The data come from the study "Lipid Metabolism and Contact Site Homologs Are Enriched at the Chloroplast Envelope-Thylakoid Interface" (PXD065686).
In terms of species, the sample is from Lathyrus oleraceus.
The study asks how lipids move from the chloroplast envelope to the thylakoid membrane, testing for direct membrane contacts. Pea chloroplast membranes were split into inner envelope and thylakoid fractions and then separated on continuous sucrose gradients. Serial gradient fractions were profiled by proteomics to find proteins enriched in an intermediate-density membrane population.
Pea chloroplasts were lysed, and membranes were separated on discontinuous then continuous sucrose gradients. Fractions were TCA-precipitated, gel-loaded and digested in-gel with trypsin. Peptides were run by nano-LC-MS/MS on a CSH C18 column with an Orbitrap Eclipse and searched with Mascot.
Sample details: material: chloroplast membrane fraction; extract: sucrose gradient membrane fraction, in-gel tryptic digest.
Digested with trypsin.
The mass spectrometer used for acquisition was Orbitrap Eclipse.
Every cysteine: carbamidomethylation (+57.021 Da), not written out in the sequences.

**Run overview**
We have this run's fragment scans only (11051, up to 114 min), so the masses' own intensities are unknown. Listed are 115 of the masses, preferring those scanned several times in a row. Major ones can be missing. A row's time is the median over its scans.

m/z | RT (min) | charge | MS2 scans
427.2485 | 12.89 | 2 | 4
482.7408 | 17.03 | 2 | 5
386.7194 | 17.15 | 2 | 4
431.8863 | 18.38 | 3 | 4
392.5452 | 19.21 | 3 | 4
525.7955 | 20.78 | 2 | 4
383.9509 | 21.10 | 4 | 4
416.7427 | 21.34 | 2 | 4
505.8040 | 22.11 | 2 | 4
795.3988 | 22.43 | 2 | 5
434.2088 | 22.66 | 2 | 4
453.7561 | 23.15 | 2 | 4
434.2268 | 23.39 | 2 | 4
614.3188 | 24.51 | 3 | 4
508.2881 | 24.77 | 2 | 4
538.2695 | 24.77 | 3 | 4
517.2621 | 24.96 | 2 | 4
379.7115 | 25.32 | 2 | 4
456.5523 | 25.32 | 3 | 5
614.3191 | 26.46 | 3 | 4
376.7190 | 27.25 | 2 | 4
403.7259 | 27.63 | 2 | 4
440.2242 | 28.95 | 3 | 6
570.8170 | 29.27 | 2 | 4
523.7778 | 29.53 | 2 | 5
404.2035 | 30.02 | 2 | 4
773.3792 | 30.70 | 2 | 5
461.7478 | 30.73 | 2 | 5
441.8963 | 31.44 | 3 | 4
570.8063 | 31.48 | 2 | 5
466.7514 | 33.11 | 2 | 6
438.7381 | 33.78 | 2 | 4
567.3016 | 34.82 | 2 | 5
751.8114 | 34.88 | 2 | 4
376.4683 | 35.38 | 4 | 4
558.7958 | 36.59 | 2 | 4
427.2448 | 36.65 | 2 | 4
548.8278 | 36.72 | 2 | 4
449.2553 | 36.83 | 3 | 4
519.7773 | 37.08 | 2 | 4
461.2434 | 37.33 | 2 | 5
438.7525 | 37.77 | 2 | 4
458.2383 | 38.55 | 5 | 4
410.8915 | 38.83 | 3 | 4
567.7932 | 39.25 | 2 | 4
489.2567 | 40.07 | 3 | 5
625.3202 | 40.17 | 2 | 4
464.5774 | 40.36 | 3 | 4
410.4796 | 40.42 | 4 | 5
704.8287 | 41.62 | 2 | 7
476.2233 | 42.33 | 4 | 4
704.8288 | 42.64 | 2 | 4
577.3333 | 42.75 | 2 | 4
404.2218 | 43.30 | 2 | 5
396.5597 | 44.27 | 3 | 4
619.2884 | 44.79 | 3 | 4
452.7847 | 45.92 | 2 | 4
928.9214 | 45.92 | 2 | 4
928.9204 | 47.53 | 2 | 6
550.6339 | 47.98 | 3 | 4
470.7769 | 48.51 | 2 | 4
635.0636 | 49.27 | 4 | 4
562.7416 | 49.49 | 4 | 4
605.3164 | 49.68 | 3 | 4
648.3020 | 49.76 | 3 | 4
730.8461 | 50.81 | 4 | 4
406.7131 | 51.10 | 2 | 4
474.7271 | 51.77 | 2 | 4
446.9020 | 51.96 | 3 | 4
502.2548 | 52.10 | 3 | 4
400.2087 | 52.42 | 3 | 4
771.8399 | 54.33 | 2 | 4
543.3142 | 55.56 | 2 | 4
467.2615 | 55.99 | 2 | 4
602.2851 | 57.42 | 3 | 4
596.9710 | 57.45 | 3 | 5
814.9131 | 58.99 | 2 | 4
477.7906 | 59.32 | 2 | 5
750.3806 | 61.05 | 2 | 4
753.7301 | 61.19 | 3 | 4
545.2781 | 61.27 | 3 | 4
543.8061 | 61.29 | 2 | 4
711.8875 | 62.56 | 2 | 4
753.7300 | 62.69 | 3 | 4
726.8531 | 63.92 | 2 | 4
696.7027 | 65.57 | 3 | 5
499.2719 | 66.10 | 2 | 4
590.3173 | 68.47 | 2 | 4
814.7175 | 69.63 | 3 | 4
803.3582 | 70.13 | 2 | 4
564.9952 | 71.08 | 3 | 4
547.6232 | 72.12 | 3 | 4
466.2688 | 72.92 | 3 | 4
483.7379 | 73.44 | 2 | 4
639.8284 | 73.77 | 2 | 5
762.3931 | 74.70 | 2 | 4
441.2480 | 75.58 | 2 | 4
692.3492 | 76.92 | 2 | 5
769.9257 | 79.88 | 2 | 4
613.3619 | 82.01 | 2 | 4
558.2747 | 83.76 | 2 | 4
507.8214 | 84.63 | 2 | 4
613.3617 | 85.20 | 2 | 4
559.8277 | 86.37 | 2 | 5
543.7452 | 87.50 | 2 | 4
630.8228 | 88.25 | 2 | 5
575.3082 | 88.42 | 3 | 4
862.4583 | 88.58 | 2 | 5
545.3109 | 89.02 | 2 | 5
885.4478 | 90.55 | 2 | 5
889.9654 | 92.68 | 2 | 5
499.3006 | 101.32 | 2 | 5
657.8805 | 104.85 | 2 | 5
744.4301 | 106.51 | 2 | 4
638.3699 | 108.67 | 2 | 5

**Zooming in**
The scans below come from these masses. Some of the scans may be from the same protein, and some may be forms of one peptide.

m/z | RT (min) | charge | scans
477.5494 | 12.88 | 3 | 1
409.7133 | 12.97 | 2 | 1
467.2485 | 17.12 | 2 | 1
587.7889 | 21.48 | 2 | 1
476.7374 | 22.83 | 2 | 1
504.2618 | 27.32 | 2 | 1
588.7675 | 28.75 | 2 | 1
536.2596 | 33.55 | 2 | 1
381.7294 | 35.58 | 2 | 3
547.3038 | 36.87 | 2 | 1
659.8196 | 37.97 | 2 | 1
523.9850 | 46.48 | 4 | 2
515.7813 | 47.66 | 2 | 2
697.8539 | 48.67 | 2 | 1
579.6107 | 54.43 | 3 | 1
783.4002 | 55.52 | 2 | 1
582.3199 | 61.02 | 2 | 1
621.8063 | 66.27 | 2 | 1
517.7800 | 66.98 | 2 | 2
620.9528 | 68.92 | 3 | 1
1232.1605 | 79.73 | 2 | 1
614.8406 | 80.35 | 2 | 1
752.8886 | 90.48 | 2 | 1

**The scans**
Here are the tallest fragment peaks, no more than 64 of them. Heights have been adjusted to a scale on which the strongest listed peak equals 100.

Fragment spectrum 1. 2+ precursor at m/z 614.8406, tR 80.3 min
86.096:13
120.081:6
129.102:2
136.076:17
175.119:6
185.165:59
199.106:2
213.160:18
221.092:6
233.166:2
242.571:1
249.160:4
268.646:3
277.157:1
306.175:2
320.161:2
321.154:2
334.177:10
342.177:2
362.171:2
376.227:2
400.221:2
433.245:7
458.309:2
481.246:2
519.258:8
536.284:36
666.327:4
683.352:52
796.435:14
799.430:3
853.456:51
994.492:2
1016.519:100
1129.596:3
First choice: VIYGIFPTYR (firm)
Matched peaks: 175.119: y1 | 536.284: y4 | 683.352: y5 | 342.177: y5²⁺ | 796.435: y6 | 853.456: y7 | 1016.519: y8 | 1129.596: y9 | 213.160: b2 | 376.227: b3 | 433.245: b4 | 321.154: y2-NH3 | 519.258: y4-NH3 | 666.327: y5-NH3 | 185.165: a2 | 199.106: int(PT) | 221.092: int(YG) | 249.160: int(IY-CO) | 277.157: int(IY) | 334.177: int(IYG) | 362.171: int(PTY) | 481.246: int(YGIF) | 86.096: imm. L/I | 120.081: imm. F | 136.076: imm. Y

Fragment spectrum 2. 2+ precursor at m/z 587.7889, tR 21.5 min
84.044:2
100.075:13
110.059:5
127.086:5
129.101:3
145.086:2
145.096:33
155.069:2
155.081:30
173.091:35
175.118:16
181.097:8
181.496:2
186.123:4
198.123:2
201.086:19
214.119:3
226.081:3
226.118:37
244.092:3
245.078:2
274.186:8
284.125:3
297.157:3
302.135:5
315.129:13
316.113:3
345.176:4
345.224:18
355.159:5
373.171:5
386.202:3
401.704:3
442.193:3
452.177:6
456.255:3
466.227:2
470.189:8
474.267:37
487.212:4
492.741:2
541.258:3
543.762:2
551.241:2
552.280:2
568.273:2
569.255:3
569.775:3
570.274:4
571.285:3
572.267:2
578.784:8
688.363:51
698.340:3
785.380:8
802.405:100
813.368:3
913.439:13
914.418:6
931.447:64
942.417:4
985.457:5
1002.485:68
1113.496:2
First choice: ATAENVDEAVR (firm)
Matched peaks: 175.118: y1 | 274.186: y2 | 345.224: y3 | 474.267: y4 | 688.363: y6 | 802.405: y7 | 401.704: y7²⁺ | 931.447: y8 | 466.227: y8²⁺ | 1002.485: y9 | 173.091: b2 | 373.171: b4 | 487.212: b5 | 456.255: y4-H2O | 571.285: y5-H2O | 572.267: y5-NH3 | 785.380: y7-NH3 | 913.439: y8-H2O | 914.418: y8-NH3 | 985.457: y9-NH3 | 492.741: y9-H2O²⁺ | 543.762: y10-NH3²⁺ | 155.081: b2-H2O | 226.118: b3-H2O | 355.159: b4-H2O | 470.189: b5-NH3 | 568.273: b6-H2O | 569.255: b6-NH3 | 145.096: a2 | 345.176: a4 | 578.784: parent-H2O²⁺ | 186.123: int(NV-CO) | 201.086: int(AE) | 214.119: int(NV) | 226.081: int(EN-H2O) | 244.092: int(EN) | 245.078: int(DE) | 284.125: int(TAE-H2O) | 302.135: int(TAE) | 315.129: int(AEN) | 316.113: int(DEA) | 84.044: imm. E-H2O

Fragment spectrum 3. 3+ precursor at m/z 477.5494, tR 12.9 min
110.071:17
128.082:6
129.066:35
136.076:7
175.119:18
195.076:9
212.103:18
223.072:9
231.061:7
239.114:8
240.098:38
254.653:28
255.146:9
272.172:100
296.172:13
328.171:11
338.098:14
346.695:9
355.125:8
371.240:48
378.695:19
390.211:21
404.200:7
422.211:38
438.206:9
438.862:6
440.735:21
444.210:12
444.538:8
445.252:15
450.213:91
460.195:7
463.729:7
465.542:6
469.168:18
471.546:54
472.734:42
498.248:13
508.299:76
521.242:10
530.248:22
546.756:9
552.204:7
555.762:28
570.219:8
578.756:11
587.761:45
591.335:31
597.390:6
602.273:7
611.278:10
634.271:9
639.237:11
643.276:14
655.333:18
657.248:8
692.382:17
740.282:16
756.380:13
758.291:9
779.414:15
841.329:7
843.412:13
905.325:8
First choice: QQDDTSTM(ox)HVPR (firm)
Matched peaks: 175.119: y1 | 272.172: y2 | 371.240: y3 | 508.299: y4 | 254.653: y4²⁺ | 655.333: y5 | 328.171: y5²⁺ | 756.380: y6 | 378.695: y6²⁺ | 843.412: y7 | 422.211: y7²⁺ | 472.734: y8²⁺ | 530.248: y9²⁺ | 587.761: y10²⁺ | 255.146: y2-NH3 | 591.335: y5-CH4SO | 296.172: y5-CH4SO²⁺ | 692.382: y6-CH4SO | 346.695: y6-CH4SO²⁺ | 779.414: y7-CH4SO | 390.211: y7-CH4SO²⁺ | 440.735: y8-CH4SO²⁺ | 463.729: y8-H2O²⁺ | 498.248: y9-CH4SO²⁺ | 521.242: y9-H2O²⁺ | 555.762: y10-CH4SO²⁺ | 578.756: y10-H2O²⁺ | 643.276: y11-NH3²⁺ | 239.114: b2-H2O | 240.098: b2-NH3 | 355.125: b3-NH3 | 469.168: b4-H2O | 570.219: b5-H2O | 657.248: b6-H2O | 758.291: b7-H2O | 905.325: b8-H2O | 471.546: parent-H2O³⁺ | 231.061: int(DD) | 110.071: imm. H

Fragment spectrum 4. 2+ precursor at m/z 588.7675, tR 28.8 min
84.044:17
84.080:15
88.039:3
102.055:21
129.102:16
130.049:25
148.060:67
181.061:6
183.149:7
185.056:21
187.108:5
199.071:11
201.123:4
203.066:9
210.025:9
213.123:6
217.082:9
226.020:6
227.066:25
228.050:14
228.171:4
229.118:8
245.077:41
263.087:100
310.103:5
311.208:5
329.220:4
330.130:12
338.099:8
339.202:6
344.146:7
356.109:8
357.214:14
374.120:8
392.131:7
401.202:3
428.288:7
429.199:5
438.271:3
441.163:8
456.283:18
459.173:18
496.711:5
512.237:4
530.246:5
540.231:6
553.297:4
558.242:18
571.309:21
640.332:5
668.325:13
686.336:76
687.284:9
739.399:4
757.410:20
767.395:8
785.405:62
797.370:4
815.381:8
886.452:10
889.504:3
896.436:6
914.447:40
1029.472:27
First choice: KVEVDDVEDE (firm)
Matched peaks: 148.060: y1 | 263.087: y2 | 392.131: y3 | 228.171: b2 | 357.214: b3 | 456.283: b4 | 571.309: b5 | 686.336: b6 | 785.405: b7 | 914.447: b8 | 1029.472: b9 | 130.049: y1-H2O | 245.077: y2-H2O | 374.120: y3-H2O | 339.202: b3-H2O | 438.271: b4-H2O | 553.297: b5-H2O | 668.325: b6-H2O | 767.395: b7-H2O | 896.436: b8-H2O | 329.220: a3 | 428.288: a4 | 757.410: a7 | 886.452: a8 | 201.123: int(VE-CO) | 229.118: int(VE) | 330.130: int(VDD) | 344.146: int(EVD) | 429.199: int(VDDV) | 459.173: int(EVDD) | 84.044: imm. E-H2O | 84.080: imm. K-NH3 | 88.039: imm. D | 102.055: imm. E

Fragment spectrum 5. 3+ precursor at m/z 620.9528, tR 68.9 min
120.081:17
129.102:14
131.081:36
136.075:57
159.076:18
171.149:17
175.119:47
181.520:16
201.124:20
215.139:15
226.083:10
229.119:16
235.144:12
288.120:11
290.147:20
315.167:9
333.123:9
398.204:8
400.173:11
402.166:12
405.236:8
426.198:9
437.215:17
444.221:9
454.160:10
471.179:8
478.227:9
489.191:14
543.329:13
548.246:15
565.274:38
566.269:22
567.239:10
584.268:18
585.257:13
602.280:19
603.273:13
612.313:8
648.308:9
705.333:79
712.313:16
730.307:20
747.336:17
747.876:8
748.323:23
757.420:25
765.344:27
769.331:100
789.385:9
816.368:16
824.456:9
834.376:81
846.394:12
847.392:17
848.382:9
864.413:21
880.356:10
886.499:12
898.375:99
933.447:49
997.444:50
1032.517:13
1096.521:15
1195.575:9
First choice: SAENSLYVVEGM(ox)QFDR (firm)
Matched peaks: 175.119: y1 | 290.147: y2 | 437.215: y3 | 565.274: y4 | 712.313: y5 | 769.331: y6 | 898.375: y7 | 997.444: y8 | 1096.521: y9 | 159.076: b2 | 288.120: b3 | 402.166: b4 | 489.191: b5 | 602.280: b6 | 765.344: b7 | 864.413: b8 | 548.246: y4-NH3 | 648.308: y5-CH4SO | 705.333: y6-CH4SO | 834.376: y7-CH4SO | 880.356: y7-H2O | 933.447: y8-CH4SO | 1032.517: y9-CH4SO | 1195.575: y10-CH4SO | 584.268: b6-H2O | 585.257: b6-NH3 | 747.336: b7-H2O | 748.323: b7-NH3 | 846.394: b8-H2O | 847.392: b8-NH3 | 131.081: a2 | 201.124: int(SL) | 229.119: int(VE) | 315.167: int(NSL) | 333.123: int(GM(ox)Q) | 120.081: imm. F | 136.075: imm. Y

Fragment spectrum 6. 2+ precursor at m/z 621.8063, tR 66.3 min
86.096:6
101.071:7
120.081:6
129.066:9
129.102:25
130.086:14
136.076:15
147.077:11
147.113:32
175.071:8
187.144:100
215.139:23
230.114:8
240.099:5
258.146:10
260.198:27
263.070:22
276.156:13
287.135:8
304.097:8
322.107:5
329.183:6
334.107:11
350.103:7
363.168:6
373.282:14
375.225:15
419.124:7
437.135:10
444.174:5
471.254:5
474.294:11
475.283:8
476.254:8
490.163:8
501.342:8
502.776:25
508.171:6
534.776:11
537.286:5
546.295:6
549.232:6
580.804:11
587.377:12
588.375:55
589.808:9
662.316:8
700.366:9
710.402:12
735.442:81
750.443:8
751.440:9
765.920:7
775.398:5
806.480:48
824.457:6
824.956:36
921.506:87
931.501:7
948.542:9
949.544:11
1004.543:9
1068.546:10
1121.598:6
First choice: SSM(ox)DAFSQILK (firm)
Matched peaks: 147.113: y1 | 260.198: y2 | 373.282: y3 | 501.342: y4 | 588.375: y5 | 735.442: y6 | 806.480: y7 | 921.506: y8 | 1068.546: y9 | 534.776: y9²⁺ | 175.071: b2 | 322.107: b3 | 437.135: b4 | 508.171: b5 | 129.102: y1-H2O | 130.086: y1-NH3 | 1004.543: y9-CH4SO | 502.776: y9-CH4SO²⁺ | 304.097: b3-H2O | 419.124: b4-H2O | 444.174: b5-CH4SO | 490.163: b5-H2O | 147.077: a2 | 589.808: parent-CH4SO²⁺ | 263.070: int(M(ox)D) | 329.183: int(SQI) | 334.107: int(M(ox)DA) | 350.103: int(SM(ox)D) | 363.168: int(FSQ) | 476.254: int(FSQI) | 86.096: imm. L/I | 101.071: imm. Q | 120.081: imm. F
Probably co-isolated: TLTQGLKGDPTYLVVEK/3 at m/z 621.35, with 215.139: b2 | 276.156: y2 | 375.225: y3 | 474.294: y4 | 587.377: y5 | 750.443: y6 | 948.542: y8

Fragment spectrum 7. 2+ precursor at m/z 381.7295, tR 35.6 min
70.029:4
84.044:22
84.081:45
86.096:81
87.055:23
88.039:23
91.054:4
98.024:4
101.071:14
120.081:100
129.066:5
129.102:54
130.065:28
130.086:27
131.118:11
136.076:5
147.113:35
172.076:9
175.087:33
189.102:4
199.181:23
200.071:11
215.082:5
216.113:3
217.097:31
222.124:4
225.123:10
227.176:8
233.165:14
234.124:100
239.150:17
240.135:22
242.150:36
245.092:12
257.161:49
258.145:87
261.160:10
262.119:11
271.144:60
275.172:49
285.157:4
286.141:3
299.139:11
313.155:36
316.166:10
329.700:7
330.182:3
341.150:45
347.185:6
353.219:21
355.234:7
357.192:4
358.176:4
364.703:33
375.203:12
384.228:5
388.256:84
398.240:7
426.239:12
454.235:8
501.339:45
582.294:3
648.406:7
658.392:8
First choice: none found

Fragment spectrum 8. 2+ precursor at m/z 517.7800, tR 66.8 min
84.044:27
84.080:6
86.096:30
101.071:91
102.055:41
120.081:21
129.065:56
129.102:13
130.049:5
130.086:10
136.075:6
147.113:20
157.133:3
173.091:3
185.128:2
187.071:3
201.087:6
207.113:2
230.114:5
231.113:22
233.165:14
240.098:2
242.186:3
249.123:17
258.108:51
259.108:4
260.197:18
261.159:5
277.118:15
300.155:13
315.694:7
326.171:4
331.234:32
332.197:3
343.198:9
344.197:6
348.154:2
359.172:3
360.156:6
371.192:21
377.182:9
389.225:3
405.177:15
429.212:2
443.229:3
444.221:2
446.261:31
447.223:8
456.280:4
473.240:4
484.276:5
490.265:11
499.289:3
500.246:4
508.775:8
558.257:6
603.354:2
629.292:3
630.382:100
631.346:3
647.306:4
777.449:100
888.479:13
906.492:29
First choice: GAEFIADALK (firm)
Matched peaks: 147.113: y1 | 260.197: y2 | 331.234: y3 | 446.261: y4 | 630.382: y6 | 315.694: y6²⁺ | 777.449: y7 | 389.225: y7²⁺ | 906.492: y8 | 129.065: b2 | 258.108: b3 | 405.177: b4 | 129.102: y1-H2O | 130.086: y1-NH3 | 242.186: y2-H2O | 499.289: y5-H2O | 888.479: y8-H2O | 240.098: b3-H2O | 500.246: b5-H2O | 101.071: a2 | 230.114: a3 | 377.182: a4 | 508.775: parent-H2O²⁺ | 157.133: int(IA-CO) | 173.091: int(AE-CO) | 185.128: int(IA) | 187.071: int(AD) | 201.087: int(AE) | 233.165: int(FI-CO) | 249.123: int(EF-CO) | 259.108: int(EF-H2O) | 261.159: int(FI) | 277.118: int(EF) | 300.155: int(IAD) | 332.197: int(FIA) | 348.154: int(AEF) | 371.192: int(IADA) | 447.223: int(FIAD) | 84.044: imm. E-H2O | 84.080: imm. K-NH3 | 86.096: imm. L/I | 102.055: imm. E | 120.081: imm. F

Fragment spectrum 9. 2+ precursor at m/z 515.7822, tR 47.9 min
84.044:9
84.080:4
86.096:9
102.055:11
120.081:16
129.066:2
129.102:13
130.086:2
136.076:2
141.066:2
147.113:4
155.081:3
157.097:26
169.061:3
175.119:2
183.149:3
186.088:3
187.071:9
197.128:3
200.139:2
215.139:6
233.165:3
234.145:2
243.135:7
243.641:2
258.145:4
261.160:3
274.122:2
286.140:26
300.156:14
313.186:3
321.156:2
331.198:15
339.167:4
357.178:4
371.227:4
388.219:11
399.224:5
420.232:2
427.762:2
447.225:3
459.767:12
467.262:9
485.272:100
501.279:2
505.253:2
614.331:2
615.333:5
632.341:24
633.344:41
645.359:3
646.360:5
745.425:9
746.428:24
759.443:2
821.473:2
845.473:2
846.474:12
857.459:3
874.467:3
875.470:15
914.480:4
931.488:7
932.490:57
First choice: VGELFPGPSK (firm)
Matched peaks: 147.113: y1 | 234.145: y2 | 331.198: y3 | 388.219: y4 | 485.272: y5 | 632.341: y6 | 745.425: y7 | 874.467: y8 | 931.488: y9 | 157.097: b2 | 286.140: b3 | 399.224: b4 | 130.086: y1-NH3 | 313.186: y3-H2O | 467.262: y5-H2O | 614.331: y6-H2O | 129.102: a2 | 258.145: a3 | 371.227: a4 | 155.081: int(PG) | 169.061: int(GE-H2O) | 187.071: int(GE) | 215.139: int(EL-CO) | 233.165: int(LF-CO) | 243.135: int(EL) | 261.160: int(LF) | 300.156: int(GEL) | 339.167: int(PGPS) | 447.225: int(GELF) | 84.044: imm. E-H2O | 84.080: imm. K-NH3 | 86.096: imm. L/I | 102.055: imm. E | 120.081: imm. F

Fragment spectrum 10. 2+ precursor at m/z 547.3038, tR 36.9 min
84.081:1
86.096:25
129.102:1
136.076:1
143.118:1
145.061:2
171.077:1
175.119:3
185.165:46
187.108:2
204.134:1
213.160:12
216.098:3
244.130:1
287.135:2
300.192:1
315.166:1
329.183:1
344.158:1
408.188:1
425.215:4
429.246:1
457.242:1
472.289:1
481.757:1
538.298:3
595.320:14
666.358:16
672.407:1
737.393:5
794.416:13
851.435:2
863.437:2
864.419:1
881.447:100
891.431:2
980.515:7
First choice: IVSGAAGISYR (firm)
Matched peaks: 175.119: y1 | 425.215: y3 | 538.298: y4 | 595.320: y5 | 666.358: y6 | 737.393: y7 | 794.416: y8 | 881.447: y9 | 980.515: y10 | 213.160: b2 | 300.192: b3 | 408.188: y3-NH3 | 863.437: y9-H2O | 864.419: y9-NH3 | 481.757: y10-H2O²⁺ | 185.165: a2 | 145.061: int(SG) | 187.108: int(VS) | 216.098: int(SGA) | 244.130: int(VSG) | 287.135: int(SGAA) | 315.166: int(VSGA) | 329.183: int(AGIS) | 86.096: imm. L/I | 136.076: imm. Y

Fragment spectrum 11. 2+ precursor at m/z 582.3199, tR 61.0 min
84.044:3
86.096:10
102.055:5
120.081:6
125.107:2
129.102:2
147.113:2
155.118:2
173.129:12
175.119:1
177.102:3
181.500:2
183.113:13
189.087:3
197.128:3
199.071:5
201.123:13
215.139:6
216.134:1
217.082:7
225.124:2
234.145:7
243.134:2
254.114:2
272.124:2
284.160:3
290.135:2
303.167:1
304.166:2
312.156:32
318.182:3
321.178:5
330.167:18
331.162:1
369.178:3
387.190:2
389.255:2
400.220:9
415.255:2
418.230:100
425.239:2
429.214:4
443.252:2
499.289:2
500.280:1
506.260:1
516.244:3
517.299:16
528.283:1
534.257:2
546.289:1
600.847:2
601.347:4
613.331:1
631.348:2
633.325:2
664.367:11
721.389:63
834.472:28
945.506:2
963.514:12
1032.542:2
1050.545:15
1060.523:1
First choice: LSELGFVPSSK (firm)
Matched peaks: 147.113: y1 | 234.145: y2 | 321.178: y3 | 418.230: y4 | 517.299: y5 | 664.367: y6 | 721.389: y7 | 834.472: y8 | 963.514: y9 | 1050.545: y10 | 201.123: b2 | 330.167: b3 | 443.252: b4 | 129.102: y1-H2O | 216.134: y2-H2O | 303.167: y3-H2O | 400.220: y4-H2O | 499.289: y5-H2O | 945.506: y9-H2O | 1032.542: y10-H2O | 183.113: b2-H2O | 312.156: b3-H2O | 425.239: b4-H2O | 173.129: a2 | 415.255: a4 | 189.087: int(SE-CO) | 197.128: int(VP) | 199.071: int(SE-H2O) | 215.139: int(EL-CO) | 217.082: int(SE) | 225.124: int(EL-H2O) | 243.134: int(EL) | 254.114: int(PSS-H2O) | 272.124: int(PSS) | 284.160: int(VPS) | 304.166: int(GFV) | 318.182: int(LGF) | 387.190: int(SELG) | 84.044: imm. E-H2O | 86.096: imm. L/I | 102.055: imm. E | 120.081: imm. F

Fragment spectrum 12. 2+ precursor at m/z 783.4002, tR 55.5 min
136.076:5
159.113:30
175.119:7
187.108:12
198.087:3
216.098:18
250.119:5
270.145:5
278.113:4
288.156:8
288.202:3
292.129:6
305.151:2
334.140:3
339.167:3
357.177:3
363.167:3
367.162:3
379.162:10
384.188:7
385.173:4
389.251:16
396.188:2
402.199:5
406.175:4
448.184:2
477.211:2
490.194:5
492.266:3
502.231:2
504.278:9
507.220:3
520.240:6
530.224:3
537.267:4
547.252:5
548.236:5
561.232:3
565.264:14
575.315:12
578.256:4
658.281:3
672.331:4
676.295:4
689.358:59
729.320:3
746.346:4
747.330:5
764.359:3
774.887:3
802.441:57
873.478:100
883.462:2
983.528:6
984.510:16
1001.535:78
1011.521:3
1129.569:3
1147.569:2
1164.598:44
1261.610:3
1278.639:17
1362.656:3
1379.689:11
First choice: SVTNYQAINADTLR (firm)
Matched peaks: 175.119: y1 | 288.202: y2 | 389.251: y3 | 504.278: y4 | 575.315: y5 | 689.358: y6 | 802.441: y7 | 873.478: y8 | 1001.535: y9 | 1164.598: y10 | 1278.639: y11 | 1379.689: y12 | 187.108: b2 | 288.156: b3 | 402.199: b4 | 565.264: b5 | 764.359: b7 | 672.331: y6-NH3 | 983.528: y9-H2O | 984.510: y9-NH3 | 492.266: y9-H2O²⁺ | 1147.569: y10-NH3 | 1261.610: y11-NH3 | 1362.656: y12-NH3 | 270.145: b3-H2O | 384.188: b4-H2O | 385.173: b4-NH3 | 547.252: b5-H2O | 548.236: b5-NH3 | 676.295: b6-NH3 | 746.346: b7-H2O | 747.330: b7-NH3 | 159.113: a2 | 537.267: a5 | 774.887: parent-NH3²⁺ | 198.087: int(TN-H2O) | 216.098: int(TN) | 250.119: int(NY-CO) | 278.113: int(NY) | 292.129: int(YQ) | 363.167: int(YQA) | 379.162: int(TNY) | 406.175: int(NYQ) | 477.211: int(NYQA) | 507.220: int(TNYQ) | 136.076: imm. Y

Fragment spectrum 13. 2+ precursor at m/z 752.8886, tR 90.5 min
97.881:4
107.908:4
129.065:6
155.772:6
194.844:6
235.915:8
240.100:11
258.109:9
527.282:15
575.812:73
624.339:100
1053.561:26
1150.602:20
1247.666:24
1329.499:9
First choice: EQPPPDLASYLFK (good)
Matched peaks: 1053.561: y9 | 527.282: y9²⁺ | 1150.602: y10 | 575.812: y10²⁺ | 1247.666: y11 | 624.339: y11²⁺ | 258.109: b2 | 240.100: b2-H2O

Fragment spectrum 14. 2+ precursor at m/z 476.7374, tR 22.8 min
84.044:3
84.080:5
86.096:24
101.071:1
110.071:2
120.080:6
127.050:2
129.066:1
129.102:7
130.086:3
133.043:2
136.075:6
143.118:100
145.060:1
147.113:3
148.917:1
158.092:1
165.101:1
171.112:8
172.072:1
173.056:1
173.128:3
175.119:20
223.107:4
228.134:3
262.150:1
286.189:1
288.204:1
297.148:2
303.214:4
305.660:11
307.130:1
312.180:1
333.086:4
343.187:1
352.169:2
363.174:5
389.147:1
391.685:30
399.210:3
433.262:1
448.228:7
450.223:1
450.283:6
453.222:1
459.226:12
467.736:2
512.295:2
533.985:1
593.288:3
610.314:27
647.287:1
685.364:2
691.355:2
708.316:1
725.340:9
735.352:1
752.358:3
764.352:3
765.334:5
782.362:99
First choice: GIGDCFKR (firm)
Matched peaks: 175.119: y1 | 303.214: y2 | 450.283: y3 | 610.314: y4 | 305.660: y4²⁺ | 725.340: y5 | 363.174: y5²⁺ | 782.362: y6 | 391.685: y6²⁺ | 448.228: y7²⁺ | 171.112: b2 | 228.134: b3 | 158.092: y1-NH3 | 286.189: y2-NH3 | 593.288: y4-NH3 | 297.148: y4-NH3²⁺ | 708.316: y5-NH3 | 764.352: y6-H2O | 765.334: y6-NH3 | 143.118: a2 | 467.736: parent-H2O²⁺ | 145.060: int(GD-CO) | 173.056: int(GD) | 333.086: int(GDC) | 84.080: imm. K-NH3 | 86.096: imm. L/I | 120.080: imm. F | 133.043: imm. C(cam)

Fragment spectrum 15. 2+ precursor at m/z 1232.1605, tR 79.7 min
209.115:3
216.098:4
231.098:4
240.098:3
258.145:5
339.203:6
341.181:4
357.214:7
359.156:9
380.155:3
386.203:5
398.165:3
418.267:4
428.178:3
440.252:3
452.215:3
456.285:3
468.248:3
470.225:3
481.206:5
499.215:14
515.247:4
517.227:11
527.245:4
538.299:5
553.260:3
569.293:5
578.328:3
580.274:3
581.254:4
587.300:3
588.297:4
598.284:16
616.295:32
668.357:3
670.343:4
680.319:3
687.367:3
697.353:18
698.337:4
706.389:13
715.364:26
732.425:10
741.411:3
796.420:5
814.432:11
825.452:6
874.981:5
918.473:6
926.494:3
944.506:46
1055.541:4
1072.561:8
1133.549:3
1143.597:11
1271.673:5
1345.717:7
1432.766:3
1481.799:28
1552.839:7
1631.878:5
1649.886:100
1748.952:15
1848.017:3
First choice: TEQSAVVVPAPLQAQPDSQVLSAK (firm)
Matched peaks: 418.267: y4 | 732.425: y7 | 944.506: y9 | 1072.561: y10 | 1143.597: y11 | 1271.673: y12 | 1481.799: y14 | 741.411: y14²⁺ | 1552.839: y15 | 1649.886: y16 | 825.452: y16²⁺ | 1748.952: y17 | 874.981: y17²⁺ | 1848.017: y18 | 231.098: b2 | 359.156: b3 | 517.227: b5 | 616.295: b6 | 715.364: b7 | 814.432: b8 | 926.494: y9-H2O | 1055.541: y10-NH3 | 1631.878: y16-H2O | 428.178: b4-H2O | 499.215: b5-H2O | 598.284: b6-H2O | 697.353: b7-H2O | 698.337: b7-NH3 | 796.420: b8-H2O | 588.297: a6 | 687.367: a7 | 216.098: int(QS) | 258.145: int(SAV) | 339.203: int(PLQ) | 357.214: int(SAVV) | 386.203: int(QSAV) | 527.245: int(PDSQV) | 538.299: int(PLQAQ) | 578.328: int(PAPLQA)

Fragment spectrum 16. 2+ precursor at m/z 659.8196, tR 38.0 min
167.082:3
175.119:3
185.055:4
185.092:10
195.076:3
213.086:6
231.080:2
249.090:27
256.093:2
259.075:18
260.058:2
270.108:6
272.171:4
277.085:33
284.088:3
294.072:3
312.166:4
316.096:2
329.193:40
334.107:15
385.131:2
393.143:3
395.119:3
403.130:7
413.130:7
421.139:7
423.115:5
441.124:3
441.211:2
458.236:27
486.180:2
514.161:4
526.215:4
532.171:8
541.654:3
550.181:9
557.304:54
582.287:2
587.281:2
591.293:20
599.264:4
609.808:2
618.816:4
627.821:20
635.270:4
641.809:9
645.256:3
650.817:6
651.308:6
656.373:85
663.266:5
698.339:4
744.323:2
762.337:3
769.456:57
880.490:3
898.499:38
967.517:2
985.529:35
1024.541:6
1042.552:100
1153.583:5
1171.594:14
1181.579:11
First choice: M(ox)EGSEIVVEGPR (firm)
Matched peaks: 175.119: y1 | 272.171: y2 | 329.193: y3 | 458.236: y4 | 557.304: y5 | 656.373: y6 | 769.456: y7 | 898.499: y8 | 985.529: y9 | 1042.552: y10 | 1171.594: y11 | 277.085: b2 | 334.107: b3 | 421.139: b4 | 550.181: b5 | 663.266: b6 | 762.337: b7 | 312.166: y3-NH3 | 441.211: y4-NH3 | 880.490: y8-H2O | 967.517: y9-H2O | 1024.541: y10-H2O | 1153.583: y11-H2O | 213.086: b2-CH4SO | 259.075: b2-H2O | 270.108: b3-CH4SO | 316.096: b3-H2O | 403.130: b4-H2O | 486.180: b5-CH4SO | 532.171: b5-H2O | 599.264: b6-CH4SO | 645.256: b6-H2O | 698.339: b7-CH4SO | 744.323: b7-H2O | 249.090: a2 | 393.143: a4 | 635.270: a6 | 627.821: parent-CH4SO²⁺ | 650.817: parent-H2O²⁺ | 651.308: parent-NH3²⁺

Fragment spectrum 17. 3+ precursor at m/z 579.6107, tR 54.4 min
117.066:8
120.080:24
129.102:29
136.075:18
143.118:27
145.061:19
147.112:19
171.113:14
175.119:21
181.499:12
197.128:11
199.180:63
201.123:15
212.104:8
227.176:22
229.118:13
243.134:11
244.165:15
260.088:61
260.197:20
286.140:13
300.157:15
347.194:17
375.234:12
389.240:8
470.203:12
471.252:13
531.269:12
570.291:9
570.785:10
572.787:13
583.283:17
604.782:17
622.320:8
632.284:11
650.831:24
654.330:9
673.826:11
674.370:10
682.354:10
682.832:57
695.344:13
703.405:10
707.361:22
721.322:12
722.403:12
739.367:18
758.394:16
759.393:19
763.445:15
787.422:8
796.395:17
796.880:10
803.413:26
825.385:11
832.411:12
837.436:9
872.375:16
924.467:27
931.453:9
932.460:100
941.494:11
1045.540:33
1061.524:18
First choice: SGDLGVM(ox)HSDGYIELK (firm)
Matched peaks: 147.112: y1 | 260.197: y2 | 389.240: y3 | 722.403: y6 | 837.436: y7 | 924.467: y8 | 1061.524: y9 | 531.269: y9²⁺ | 604.782: y10²⁺ | 654.330: y11²⁺ | 682.832: y12²⁺ | 739.367: y13²⁺ | 796.880: y14²⁺ | 825.385: y15²⁺ | 145.061: b2 | 260.088: b3 | 129.102: y1-H2O | 572.787: y10-CH4SO²⁺ | 622.320: y11-CH4SO²⁺ | 650.831: y12-CH4SO²⁺ | 673.826: y12-H2O²⁺ | 117.066: a2 | 286.140: int(GDL) | 136.075: imm. Y

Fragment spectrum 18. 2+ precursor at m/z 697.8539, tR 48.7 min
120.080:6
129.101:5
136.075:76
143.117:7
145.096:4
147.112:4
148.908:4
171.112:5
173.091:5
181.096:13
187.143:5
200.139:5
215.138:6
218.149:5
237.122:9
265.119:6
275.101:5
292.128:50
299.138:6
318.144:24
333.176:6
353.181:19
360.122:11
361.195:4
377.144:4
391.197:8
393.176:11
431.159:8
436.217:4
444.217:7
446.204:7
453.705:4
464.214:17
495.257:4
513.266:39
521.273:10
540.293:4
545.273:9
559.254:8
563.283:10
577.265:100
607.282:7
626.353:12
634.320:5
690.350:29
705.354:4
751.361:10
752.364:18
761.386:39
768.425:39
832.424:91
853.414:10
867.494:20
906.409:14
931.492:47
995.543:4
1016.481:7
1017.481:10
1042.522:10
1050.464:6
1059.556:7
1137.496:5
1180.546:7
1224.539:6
First choice: ATYQVAALPM(ox)DAK (firm)
Matched peaks: 147.112: y1 | 218.149: y2 | 333.176: y3 | 577.265: y5 | 690.350: y6 | 761.386: y7 | 832.424: y8 | 931.492: y9 | 1059.556: y10 | 173.091: b2 | 464.214: b4 | 563.283: b5 | 634.320: b6 | 705.354: b7 | 129.101: y1-H2O | 200.139: y2-H2O | 513.266: y5-CH4SO | 559.254: y5-H2O | 626.353: y6-CH4SO | 768.425: y8-CH4SO | 867.494: y9-CH4SO | 1042.522: y10-NH3 | 521.273: y10-H2O²⁺ | 318.144: b3-H2O | 446.204: b4-H2O | 545.273: b5-H2O | 145.096: a2 | 436.217: a4 | 143.117: int(VA-CO) | 171.112: int(VA) | 237.122: int(TY-CO) | 265.119: int(TY) | 292.128: int(YQ) | 360.122: int(PM(ox)D) | 391.197: int(YQV) | 393.176: int(TYQ) | 431.159: int(PM(ox)DA) | 136.075: imm. Y

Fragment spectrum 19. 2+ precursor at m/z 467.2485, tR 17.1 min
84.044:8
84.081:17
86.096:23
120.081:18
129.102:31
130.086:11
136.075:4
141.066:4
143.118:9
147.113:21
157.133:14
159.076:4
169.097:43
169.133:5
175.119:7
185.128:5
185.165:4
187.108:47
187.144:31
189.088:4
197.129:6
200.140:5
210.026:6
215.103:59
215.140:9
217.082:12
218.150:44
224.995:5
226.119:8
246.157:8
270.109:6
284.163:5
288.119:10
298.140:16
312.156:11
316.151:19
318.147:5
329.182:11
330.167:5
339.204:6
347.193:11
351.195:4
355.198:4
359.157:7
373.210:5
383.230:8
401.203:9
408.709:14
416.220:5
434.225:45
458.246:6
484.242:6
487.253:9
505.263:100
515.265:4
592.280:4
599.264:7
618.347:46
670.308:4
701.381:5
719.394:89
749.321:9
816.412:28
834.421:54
First choice: VDTLASEAK (firm)
Matched peaks: 147.113: y1 | 218.150: y2 | 347.193: y3 | 434.225: y4 | 505.263: y5 | 618.347: y6 | 719.394: y7 | 834.421: y8 | 215.103: b2 | 316.151: b3 | 129.102: y1-H2O | 130.086: y1-NH3 | 200.140: y2-H2O | 329.182: y3-H2O | 330.167: y3-NH3 | 487.253: y5-H2O | 701.381: y7-H2O | 351.195: y7-H2O²⁺ | 816.412: y8-H2O | 408.709: y8-H2O²⁺ | 298.140: b3-H2O | 187.108: a2 | 458.246: parent-H2O²⁺ | 141.066: int(AS-H2O) | 157.133: int(LA-CO) | 159.076: int(AS) | 185.128: int(LA) | 187.144: int(TL-CO) | 189.088: int(DT-CO) | 197.129: int(TL-H2O) | 215.140: int(TL) | 217.082: int(DT) | 270.109: int(ASE-H2O) | 288.119: int(ASE) | 359.157: int(ASEA) | 373.210: int(TLAS) | 401.203: int(DTLA) | 84.044: imm. E-H2O | 84.081: imm. K-NH3 | 86.096: imm. L/I

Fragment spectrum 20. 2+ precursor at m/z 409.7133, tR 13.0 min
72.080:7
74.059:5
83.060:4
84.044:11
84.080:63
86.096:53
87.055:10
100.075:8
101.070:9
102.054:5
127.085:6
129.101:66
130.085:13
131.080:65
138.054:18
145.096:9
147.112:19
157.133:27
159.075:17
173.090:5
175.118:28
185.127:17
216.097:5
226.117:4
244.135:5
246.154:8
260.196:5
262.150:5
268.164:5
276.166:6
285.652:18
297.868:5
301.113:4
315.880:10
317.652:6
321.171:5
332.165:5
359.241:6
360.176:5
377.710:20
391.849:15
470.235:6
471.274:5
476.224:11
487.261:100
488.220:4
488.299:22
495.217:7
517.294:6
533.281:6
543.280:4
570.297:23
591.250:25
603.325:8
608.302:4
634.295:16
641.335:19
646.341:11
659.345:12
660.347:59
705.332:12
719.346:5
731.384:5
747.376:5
First choice: LAM(ox)PNTR (firm)
Matched peaks: 175.118: y1 | 276.166: y2 | 487.261: y4 | 244.135: y4²⁺ | 634.295: y5 | 317.652: y5²⁺ | 705.332: y6 | 185.127: b2 | 332.165: b3 | 470.235: y4-NH3 | 570.297: y5-CH4SO | 285.652: y5-CH4SO²⁺ | 641.335: y6-CH4SO | 268.164: b3-CH4SO | 157.133: a2 | 377.710: parent-CH4SO²⁺ | 74.059: imm. T | 86.096: imm. L/I | 87.055: imm. N

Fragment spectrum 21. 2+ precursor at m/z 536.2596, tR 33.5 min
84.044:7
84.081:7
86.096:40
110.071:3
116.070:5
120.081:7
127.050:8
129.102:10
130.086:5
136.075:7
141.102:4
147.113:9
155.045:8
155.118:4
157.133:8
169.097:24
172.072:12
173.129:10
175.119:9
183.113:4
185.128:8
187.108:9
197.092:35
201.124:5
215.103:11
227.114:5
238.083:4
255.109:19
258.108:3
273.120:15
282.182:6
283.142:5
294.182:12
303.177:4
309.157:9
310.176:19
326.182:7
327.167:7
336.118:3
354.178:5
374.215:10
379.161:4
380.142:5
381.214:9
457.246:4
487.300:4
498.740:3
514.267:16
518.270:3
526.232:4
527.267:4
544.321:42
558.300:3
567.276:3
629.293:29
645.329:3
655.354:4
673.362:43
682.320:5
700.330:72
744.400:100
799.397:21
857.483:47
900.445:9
First choice: GNTVAN(deam)GYFK (firm)
Matched peaks: 147.113: y1 | 294.182: y2 | 457.246: y3 | 514.267: y4 | 629.293: y5 | 700.330: y6 | 799.397: y7 | 900.445: y8 | 172.072: b2 | 273.120: b3 | 129.102: y1-H2O | 130.086: y1-NH3 | 498.740: y9-H2O²⁺ | 155.045: b2-NH3 | 255.109: b3-H2O | 354.178: b4-H2O | 336.118: int(N(deam)GY) | 84.081: imm. K-NH3 | 120.081: imm. F | 136.075: imm. Y

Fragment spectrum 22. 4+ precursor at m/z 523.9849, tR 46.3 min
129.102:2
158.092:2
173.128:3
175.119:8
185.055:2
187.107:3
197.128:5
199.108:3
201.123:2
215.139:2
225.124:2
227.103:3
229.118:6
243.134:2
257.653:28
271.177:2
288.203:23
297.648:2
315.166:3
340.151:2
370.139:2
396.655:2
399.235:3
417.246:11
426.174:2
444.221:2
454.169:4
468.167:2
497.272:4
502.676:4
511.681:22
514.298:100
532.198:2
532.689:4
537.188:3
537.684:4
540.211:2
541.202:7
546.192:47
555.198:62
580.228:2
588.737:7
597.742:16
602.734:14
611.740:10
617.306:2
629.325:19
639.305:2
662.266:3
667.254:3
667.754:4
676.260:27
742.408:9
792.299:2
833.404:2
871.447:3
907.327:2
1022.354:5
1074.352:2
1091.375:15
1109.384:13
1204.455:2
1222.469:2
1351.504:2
First choice: SSNHNHDDDSIEIDPELR (firm)
Matched peaks: 175.119: y1 | 288.203: y2 | 417.246: y3 | 514.298: y4 | 257.653: y4²⁺ | 629.325: y5 | 315.166: y5²⁺ | 742.408: y6 | 871.447: y7 | 426.174: b4 | 540.211: b5 | 792.299: b7 | 396.655: b7²⁺ | 907.327: b8 | 454.169: b8²⁺ | 1022.354: b9 | 511.681: b9²⁺ | 1109.384: b10 | 555.198: b10²⁺ | 1222.469: b11 | 611.740: b11²⁺ | 1351.504: b12 | 676.260: b12²⁺ | 158.092: y1-NH3 | 271.177: y2-NH3 | 399.235: y3-H2O | 497.272: y4-NH3 | 502.676: b9-H2O²⁺ | 1091.375: b10-H2O | 546.192: b10-H2O²⁺ | 1204.455: b11-H2O | 602.734: b11-H2O²⁺ | 667.254: b12-H2O²⁺ | 667.754: b12-NH3²⁺ | 173.128: int(SI-CO) | 199.108: int(PE-CO) | 201.123: int(SI) | 215.139: int(IE-CO) | 225.124: int(IE-H2O) | 227.103: int(PE) | 229.118: int(ID) | 243.134: int(IE)

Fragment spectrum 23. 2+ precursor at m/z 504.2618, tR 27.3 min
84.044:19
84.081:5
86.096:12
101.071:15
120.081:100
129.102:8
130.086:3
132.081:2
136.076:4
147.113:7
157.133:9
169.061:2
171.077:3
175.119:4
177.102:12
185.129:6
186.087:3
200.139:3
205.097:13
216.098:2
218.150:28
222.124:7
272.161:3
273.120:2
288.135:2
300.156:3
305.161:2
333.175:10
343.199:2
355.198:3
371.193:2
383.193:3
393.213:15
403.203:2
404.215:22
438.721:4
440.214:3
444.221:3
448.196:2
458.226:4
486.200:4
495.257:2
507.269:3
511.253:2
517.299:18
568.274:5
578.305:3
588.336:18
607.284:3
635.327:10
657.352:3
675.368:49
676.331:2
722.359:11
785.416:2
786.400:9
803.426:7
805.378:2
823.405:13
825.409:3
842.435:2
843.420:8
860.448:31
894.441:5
First choice: FGQSALADAK (firm)
Matched peaks: 147.113: y1 | 218.150: y2 | 333.175: y3 | 404.215: y4 | 517.299: y5 | 588.336: y6 | 675.368: y7 | 803.426: y8 | 860.448: y9 | 205.097: b2 | 129.102: y1-H2O | 130.086: y1-NH3 | 200.139: y2-H2O | 657.352: y7-H2O | 785.416: y8-H2O | 786.400: y8-NH3 | 393.213: y8-H2O²⁺ | 842.435: y9-H2O | 843.420: y9-NH3 | 177.102: a2 | 305.161: a3 | 495.257: parent-H2O²⁺ | 186.087: int(GQ) | 216.098: int(QS) | 272.161: int(SAL) | 273.120: int(GQS) | 300.156: int(LAD) | 343.199: int(SALA) | 371.193: int(ALAD) | 84.044: imm. Q-NH3 | 84.081: imm. K-NH3 | 86.096: imm. L/I | 101.071: imm. Q | 120.081: imm. F
Probably co-isolated: LATSGANFAR/2 at m/z 504.27, with 175.119: y1 | 185.129: b2 | 507.269: y4 | 578.305: y5 | 635.327: y6 | 722.359: y7 | 823.405: y8 | 894.441: y9

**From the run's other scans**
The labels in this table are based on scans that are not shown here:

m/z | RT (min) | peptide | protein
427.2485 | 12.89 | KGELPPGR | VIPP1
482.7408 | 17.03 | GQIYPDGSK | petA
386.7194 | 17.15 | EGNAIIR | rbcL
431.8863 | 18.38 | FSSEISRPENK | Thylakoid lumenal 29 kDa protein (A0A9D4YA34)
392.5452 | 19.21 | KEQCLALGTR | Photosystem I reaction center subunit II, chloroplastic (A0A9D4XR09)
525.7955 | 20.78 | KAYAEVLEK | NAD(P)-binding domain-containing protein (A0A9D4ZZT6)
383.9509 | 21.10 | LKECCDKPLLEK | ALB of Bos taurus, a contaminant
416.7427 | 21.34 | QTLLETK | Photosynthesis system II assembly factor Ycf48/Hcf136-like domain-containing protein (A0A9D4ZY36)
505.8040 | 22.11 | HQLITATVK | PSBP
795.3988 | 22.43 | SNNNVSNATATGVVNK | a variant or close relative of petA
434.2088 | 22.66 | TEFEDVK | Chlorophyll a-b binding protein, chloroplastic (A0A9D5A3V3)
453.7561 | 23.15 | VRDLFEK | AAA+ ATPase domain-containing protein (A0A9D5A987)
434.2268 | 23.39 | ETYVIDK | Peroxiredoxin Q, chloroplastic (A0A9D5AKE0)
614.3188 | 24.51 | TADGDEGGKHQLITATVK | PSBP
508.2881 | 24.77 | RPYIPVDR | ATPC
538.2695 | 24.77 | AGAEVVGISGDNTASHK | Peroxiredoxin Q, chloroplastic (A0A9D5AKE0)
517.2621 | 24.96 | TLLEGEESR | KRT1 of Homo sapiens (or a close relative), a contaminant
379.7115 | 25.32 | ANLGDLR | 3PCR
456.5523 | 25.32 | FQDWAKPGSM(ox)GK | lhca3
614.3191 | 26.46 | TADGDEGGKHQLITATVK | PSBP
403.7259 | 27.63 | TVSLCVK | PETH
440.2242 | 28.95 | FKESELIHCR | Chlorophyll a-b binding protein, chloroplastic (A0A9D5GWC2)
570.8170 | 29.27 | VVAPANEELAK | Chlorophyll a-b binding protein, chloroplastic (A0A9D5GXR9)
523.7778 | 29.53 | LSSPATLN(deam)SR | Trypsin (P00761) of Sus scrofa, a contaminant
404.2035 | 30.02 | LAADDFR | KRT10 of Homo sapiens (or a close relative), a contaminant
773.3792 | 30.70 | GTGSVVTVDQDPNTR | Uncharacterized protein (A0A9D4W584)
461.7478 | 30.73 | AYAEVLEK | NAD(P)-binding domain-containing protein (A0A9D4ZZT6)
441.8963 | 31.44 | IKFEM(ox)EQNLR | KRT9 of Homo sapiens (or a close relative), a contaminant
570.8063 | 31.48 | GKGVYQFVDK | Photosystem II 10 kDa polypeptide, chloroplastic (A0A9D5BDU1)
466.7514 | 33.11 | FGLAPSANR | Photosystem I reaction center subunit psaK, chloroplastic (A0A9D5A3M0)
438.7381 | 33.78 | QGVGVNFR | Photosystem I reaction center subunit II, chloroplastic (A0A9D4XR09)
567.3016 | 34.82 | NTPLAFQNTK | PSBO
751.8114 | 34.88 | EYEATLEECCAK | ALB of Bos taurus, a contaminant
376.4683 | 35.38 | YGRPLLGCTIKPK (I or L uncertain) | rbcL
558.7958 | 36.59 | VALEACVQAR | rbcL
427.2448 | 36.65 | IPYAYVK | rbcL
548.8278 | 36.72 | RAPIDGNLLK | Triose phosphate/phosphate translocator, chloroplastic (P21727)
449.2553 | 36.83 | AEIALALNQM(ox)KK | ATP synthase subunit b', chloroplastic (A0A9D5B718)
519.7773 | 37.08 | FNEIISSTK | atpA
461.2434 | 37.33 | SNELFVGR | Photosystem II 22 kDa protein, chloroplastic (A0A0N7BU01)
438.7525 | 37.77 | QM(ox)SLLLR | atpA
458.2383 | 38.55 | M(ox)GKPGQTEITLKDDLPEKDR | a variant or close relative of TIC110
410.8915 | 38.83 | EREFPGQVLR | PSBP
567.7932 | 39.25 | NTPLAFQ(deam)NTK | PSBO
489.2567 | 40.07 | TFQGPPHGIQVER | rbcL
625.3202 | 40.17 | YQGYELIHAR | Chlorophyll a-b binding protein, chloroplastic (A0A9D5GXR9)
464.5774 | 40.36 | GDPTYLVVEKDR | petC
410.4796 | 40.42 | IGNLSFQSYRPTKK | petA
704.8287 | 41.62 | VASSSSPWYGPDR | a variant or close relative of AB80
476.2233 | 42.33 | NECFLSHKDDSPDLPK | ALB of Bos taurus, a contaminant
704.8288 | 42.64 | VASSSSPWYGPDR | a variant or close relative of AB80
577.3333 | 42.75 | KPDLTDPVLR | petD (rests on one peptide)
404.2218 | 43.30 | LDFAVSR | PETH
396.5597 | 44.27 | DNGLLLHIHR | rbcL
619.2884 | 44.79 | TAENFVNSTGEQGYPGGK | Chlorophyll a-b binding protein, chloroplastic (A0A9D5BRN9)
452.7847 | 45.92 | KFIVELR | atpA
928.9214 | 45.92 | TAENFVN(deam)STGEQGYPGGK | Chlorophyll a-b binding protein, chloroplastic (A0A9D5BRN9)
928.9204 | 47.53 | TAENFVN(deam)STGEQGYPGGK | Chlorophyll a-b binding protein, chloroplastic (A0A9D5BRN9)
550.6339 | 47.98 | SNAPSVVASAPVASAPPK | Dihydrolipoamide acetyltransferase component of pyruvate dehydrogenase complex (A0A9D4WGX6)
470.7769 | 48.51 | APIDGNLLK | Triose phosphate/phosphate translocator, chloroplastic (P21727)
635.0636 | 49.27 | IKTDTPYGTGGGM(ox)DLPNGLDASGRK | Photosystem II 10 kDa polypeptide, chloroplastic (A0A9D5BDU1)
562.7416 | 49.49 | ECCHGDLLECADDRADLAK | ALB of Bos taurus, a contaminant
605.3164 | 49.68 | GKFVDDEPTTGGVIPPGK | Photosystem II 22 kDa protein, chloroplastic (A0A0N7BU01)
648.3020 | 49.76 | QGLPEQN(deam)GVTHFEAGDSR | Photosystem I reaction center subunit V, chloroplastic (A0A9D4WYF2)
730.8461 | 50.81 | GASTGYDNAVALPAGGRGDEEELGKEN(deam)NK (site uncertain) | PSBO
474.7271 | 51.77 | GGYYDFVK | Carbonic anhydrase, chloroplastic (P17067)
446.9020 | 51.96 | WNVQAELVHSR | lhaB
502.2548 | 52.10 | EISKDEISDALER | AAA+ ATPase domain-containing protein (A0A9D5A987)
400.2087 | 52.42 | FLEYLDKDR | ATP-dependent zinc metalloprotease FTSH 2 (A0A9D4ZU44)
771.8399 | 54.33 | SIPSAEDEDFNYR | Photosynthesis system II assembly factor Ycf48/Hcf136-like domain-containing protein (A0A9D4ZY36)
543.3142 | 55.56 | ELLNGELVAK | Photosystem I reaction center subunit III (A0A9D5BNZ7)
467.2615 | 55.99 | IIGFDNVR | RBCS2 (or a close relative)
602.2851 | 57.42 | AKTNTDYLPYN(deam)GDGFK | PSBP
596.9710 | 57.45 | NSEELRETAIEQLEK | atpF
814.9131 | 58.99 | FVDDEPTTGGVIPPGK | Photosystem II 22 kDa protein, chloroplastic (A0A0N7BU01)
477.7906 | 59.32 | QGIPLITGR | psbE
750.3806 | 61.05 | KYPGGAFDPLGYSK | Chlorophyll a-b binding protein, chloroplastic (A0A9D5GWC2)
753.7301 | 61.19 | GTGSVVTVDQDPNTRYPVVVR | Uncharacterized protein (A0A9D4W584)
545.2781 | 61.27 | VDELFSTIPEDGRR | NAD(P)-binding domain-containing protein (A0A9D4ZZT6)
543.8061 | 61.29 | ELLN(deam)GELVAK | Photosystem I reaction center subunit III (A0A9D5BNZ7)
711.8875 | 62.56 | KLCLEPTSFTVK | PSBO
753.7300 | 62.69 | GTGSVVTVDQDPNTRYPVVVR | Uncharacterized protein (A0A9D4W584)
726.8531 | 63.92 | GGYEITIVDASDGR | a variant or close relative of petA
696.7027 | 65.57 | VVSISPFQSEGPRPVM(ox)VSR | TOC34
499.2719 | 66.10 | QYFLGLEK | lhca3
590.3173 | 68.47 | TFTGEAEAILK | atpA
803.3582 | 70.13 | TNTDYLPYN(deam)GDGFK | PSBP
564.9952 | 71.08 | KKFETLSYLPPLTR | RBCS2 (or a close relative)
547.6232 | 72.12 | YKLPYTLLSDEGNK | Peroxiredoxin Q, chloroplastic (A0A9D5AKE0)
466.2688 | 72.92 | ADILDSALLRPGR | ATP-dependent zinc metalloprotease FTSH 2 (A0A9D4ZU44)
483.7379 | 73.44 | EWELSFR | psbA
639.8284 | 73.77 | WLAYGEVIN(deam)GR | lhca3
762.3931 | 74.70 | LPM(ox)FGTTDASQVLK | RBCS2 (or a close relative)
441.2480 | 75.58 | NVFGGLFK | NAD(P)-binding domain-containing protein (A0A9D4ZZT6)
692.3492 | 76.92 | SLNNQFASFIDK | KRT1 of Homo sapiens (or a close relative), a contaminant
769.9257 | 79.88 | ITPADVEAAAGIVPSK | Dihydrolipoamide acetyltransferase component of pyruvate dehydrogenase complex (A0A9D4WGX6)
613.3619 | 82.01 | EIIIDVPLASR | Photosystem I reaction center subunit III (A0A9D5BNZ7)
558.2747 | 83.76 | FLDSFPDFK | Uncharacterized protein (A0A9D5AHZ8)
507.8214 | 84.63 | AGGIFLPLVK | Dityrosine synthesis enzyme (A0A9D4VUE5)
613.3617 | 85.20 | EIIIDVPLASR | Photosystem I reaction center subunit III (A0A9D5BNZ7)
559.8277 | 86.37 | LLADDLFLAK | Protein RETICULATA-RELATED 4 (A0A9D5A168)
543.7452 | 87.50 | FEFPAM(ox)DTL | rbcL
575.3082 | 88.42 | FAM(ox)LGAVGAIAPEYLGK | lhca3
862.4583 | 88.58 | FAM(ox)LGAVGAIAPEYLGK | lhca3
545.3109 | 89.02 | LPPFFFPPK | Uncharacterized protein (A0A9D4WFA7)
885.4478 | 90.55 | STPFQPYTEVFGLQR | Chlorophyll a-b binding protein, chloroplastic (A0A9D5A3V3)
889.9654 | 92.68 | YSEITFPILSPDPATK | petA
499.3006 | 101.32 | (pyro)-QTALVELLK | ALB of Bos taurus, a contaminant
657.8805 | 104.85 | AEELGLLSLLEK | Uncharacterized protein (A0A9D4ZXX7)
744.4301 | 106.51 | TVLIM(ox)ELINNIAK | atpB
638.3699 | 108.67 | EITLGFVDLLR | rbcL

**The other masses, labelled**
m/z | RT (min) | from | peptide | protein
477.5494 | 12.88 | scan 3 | QQDDTSTM(ox)HVPR | Uncharacterized protein (A0A9D4VXI3)
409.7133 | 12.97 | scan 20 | LAM(ox)PNTR | ATP-dependent Clp protease proteolytic subunit (A0A9D4YKP0)
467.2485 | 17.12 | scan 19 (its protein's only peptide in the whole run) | VDTLASEAK | Variant 2, succinate dehydrogenase (A0A9D4VQX5) (rests on one peptide)
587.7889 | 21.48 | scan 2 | ATAENVDEAVR | non-specific serine/threonine protein kinase (A0A9D4XEW3)
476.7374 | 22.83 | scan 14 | GIGDCFKR | ADP/ATP translocase (A0A9D5AIV8)
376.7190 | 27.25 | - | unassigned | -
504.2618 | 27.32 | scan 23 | FGQSALADAK | Protein NLRC3 (A0A9D4YDX6)
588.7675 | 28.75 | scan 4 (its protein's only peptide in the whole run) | KVEVDDVEDE | Transmembrane protein (A0A9D4Y5C9) (rests on one peptide)
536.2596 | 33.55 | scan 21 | GNTVAN(deam)GYFK | Acyl-activating enzyme 1 (A0A9D5BDN2)
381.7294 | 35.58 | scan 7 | unassigned | -
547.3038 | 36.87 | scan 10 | IVSGAAGISYR | PPIase cyclophilin-type domain-containing protein (A0A9D4XD10)
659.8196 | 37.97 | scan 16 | M(ox)EGSEIVVEGPR | PGR5-like protein 1A (A0A9D4XBN5)
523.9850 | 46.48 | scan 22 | SSNHNHDDDSIEIDPELR | Uncharacterized protein (A0A9D4VXI3)
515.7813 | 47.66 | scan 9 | VGELFPGPSK | Magnesium-protoporphyrin IX methyltransferase C-terminal domain-containing protein (A0A9D4VH96)
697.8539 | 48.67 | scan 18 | ATYQVAALPM(ox)DAK | Uncharacterized protein (A0A9D5AJ66)
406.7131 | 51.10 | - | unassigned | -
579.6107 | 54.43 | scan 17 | SGDLGVM(ox)HSDGYIELK | Acyl-activating enzyme 1 (A0A9D5BDN2)
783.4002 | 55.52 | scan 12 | SVTNYQAINADTLR | Plastid-lipid-associated protein 4 (A0A9D5BRU4)
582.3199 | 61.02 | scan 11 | LSELGFVPSSK | L-ascorbate peroxidase (A0A9D4ZZP7)
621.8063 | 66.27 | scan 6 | SSM(ox)DAFSQILK | a variant or close relative of ADP/ATP translocase (A0A9D5AIV8)
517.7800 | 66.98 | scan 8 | GAEFIADALK | Protein NLRC3 (A0A9D4YDX6)
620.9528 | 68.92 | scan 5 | SAENSLYVVEGM(ox)QFDR | RuBisCO large subunit-binding protein subunit beta, chloroplastic (P08927)
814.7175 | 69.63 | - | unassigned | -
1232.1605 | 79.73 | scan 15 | TEQSAVVVPAPLQAQPDSQVLSAK | Uncharacterized protein (A0A9D4WFA7)
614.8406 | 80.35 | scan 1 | VIYGIFPTYR | Lycopene beta-cyclase (A0A9D4XF07)
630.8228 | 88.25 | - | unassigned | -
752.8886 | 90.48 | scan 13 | EQPPPDLASYLFK | ATP-dependent Clp protease proteolytic subunit (A0A9D4XE19)

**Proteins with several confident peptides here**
- Scans 3 and 22: 2 peptides of Uncharacterized protein (KIW84_076220, A0A9D4VXI3). These scans cover residues 34-45 and 48-65 of its 135 residues.
- Scans 6 and 14: 2 peptides of ADP/ATP translocase (KIW84_055775, A0A9D5AIV8) or of its close relatives.
- Scans 8 and 23: 2 peptides of Protein NLRC3 (KIW84_023345, A0A9D4YDX6). These scans cover residues 499-508 and 585-594 of its 609 residues.
- Scans 17 and 21: 2 peptides of Acyl-activating enzyme 1 (KIW84_025464, A0A9D5BDN2). These scans cover residues 398-407 and 423-438 of its 555 residues.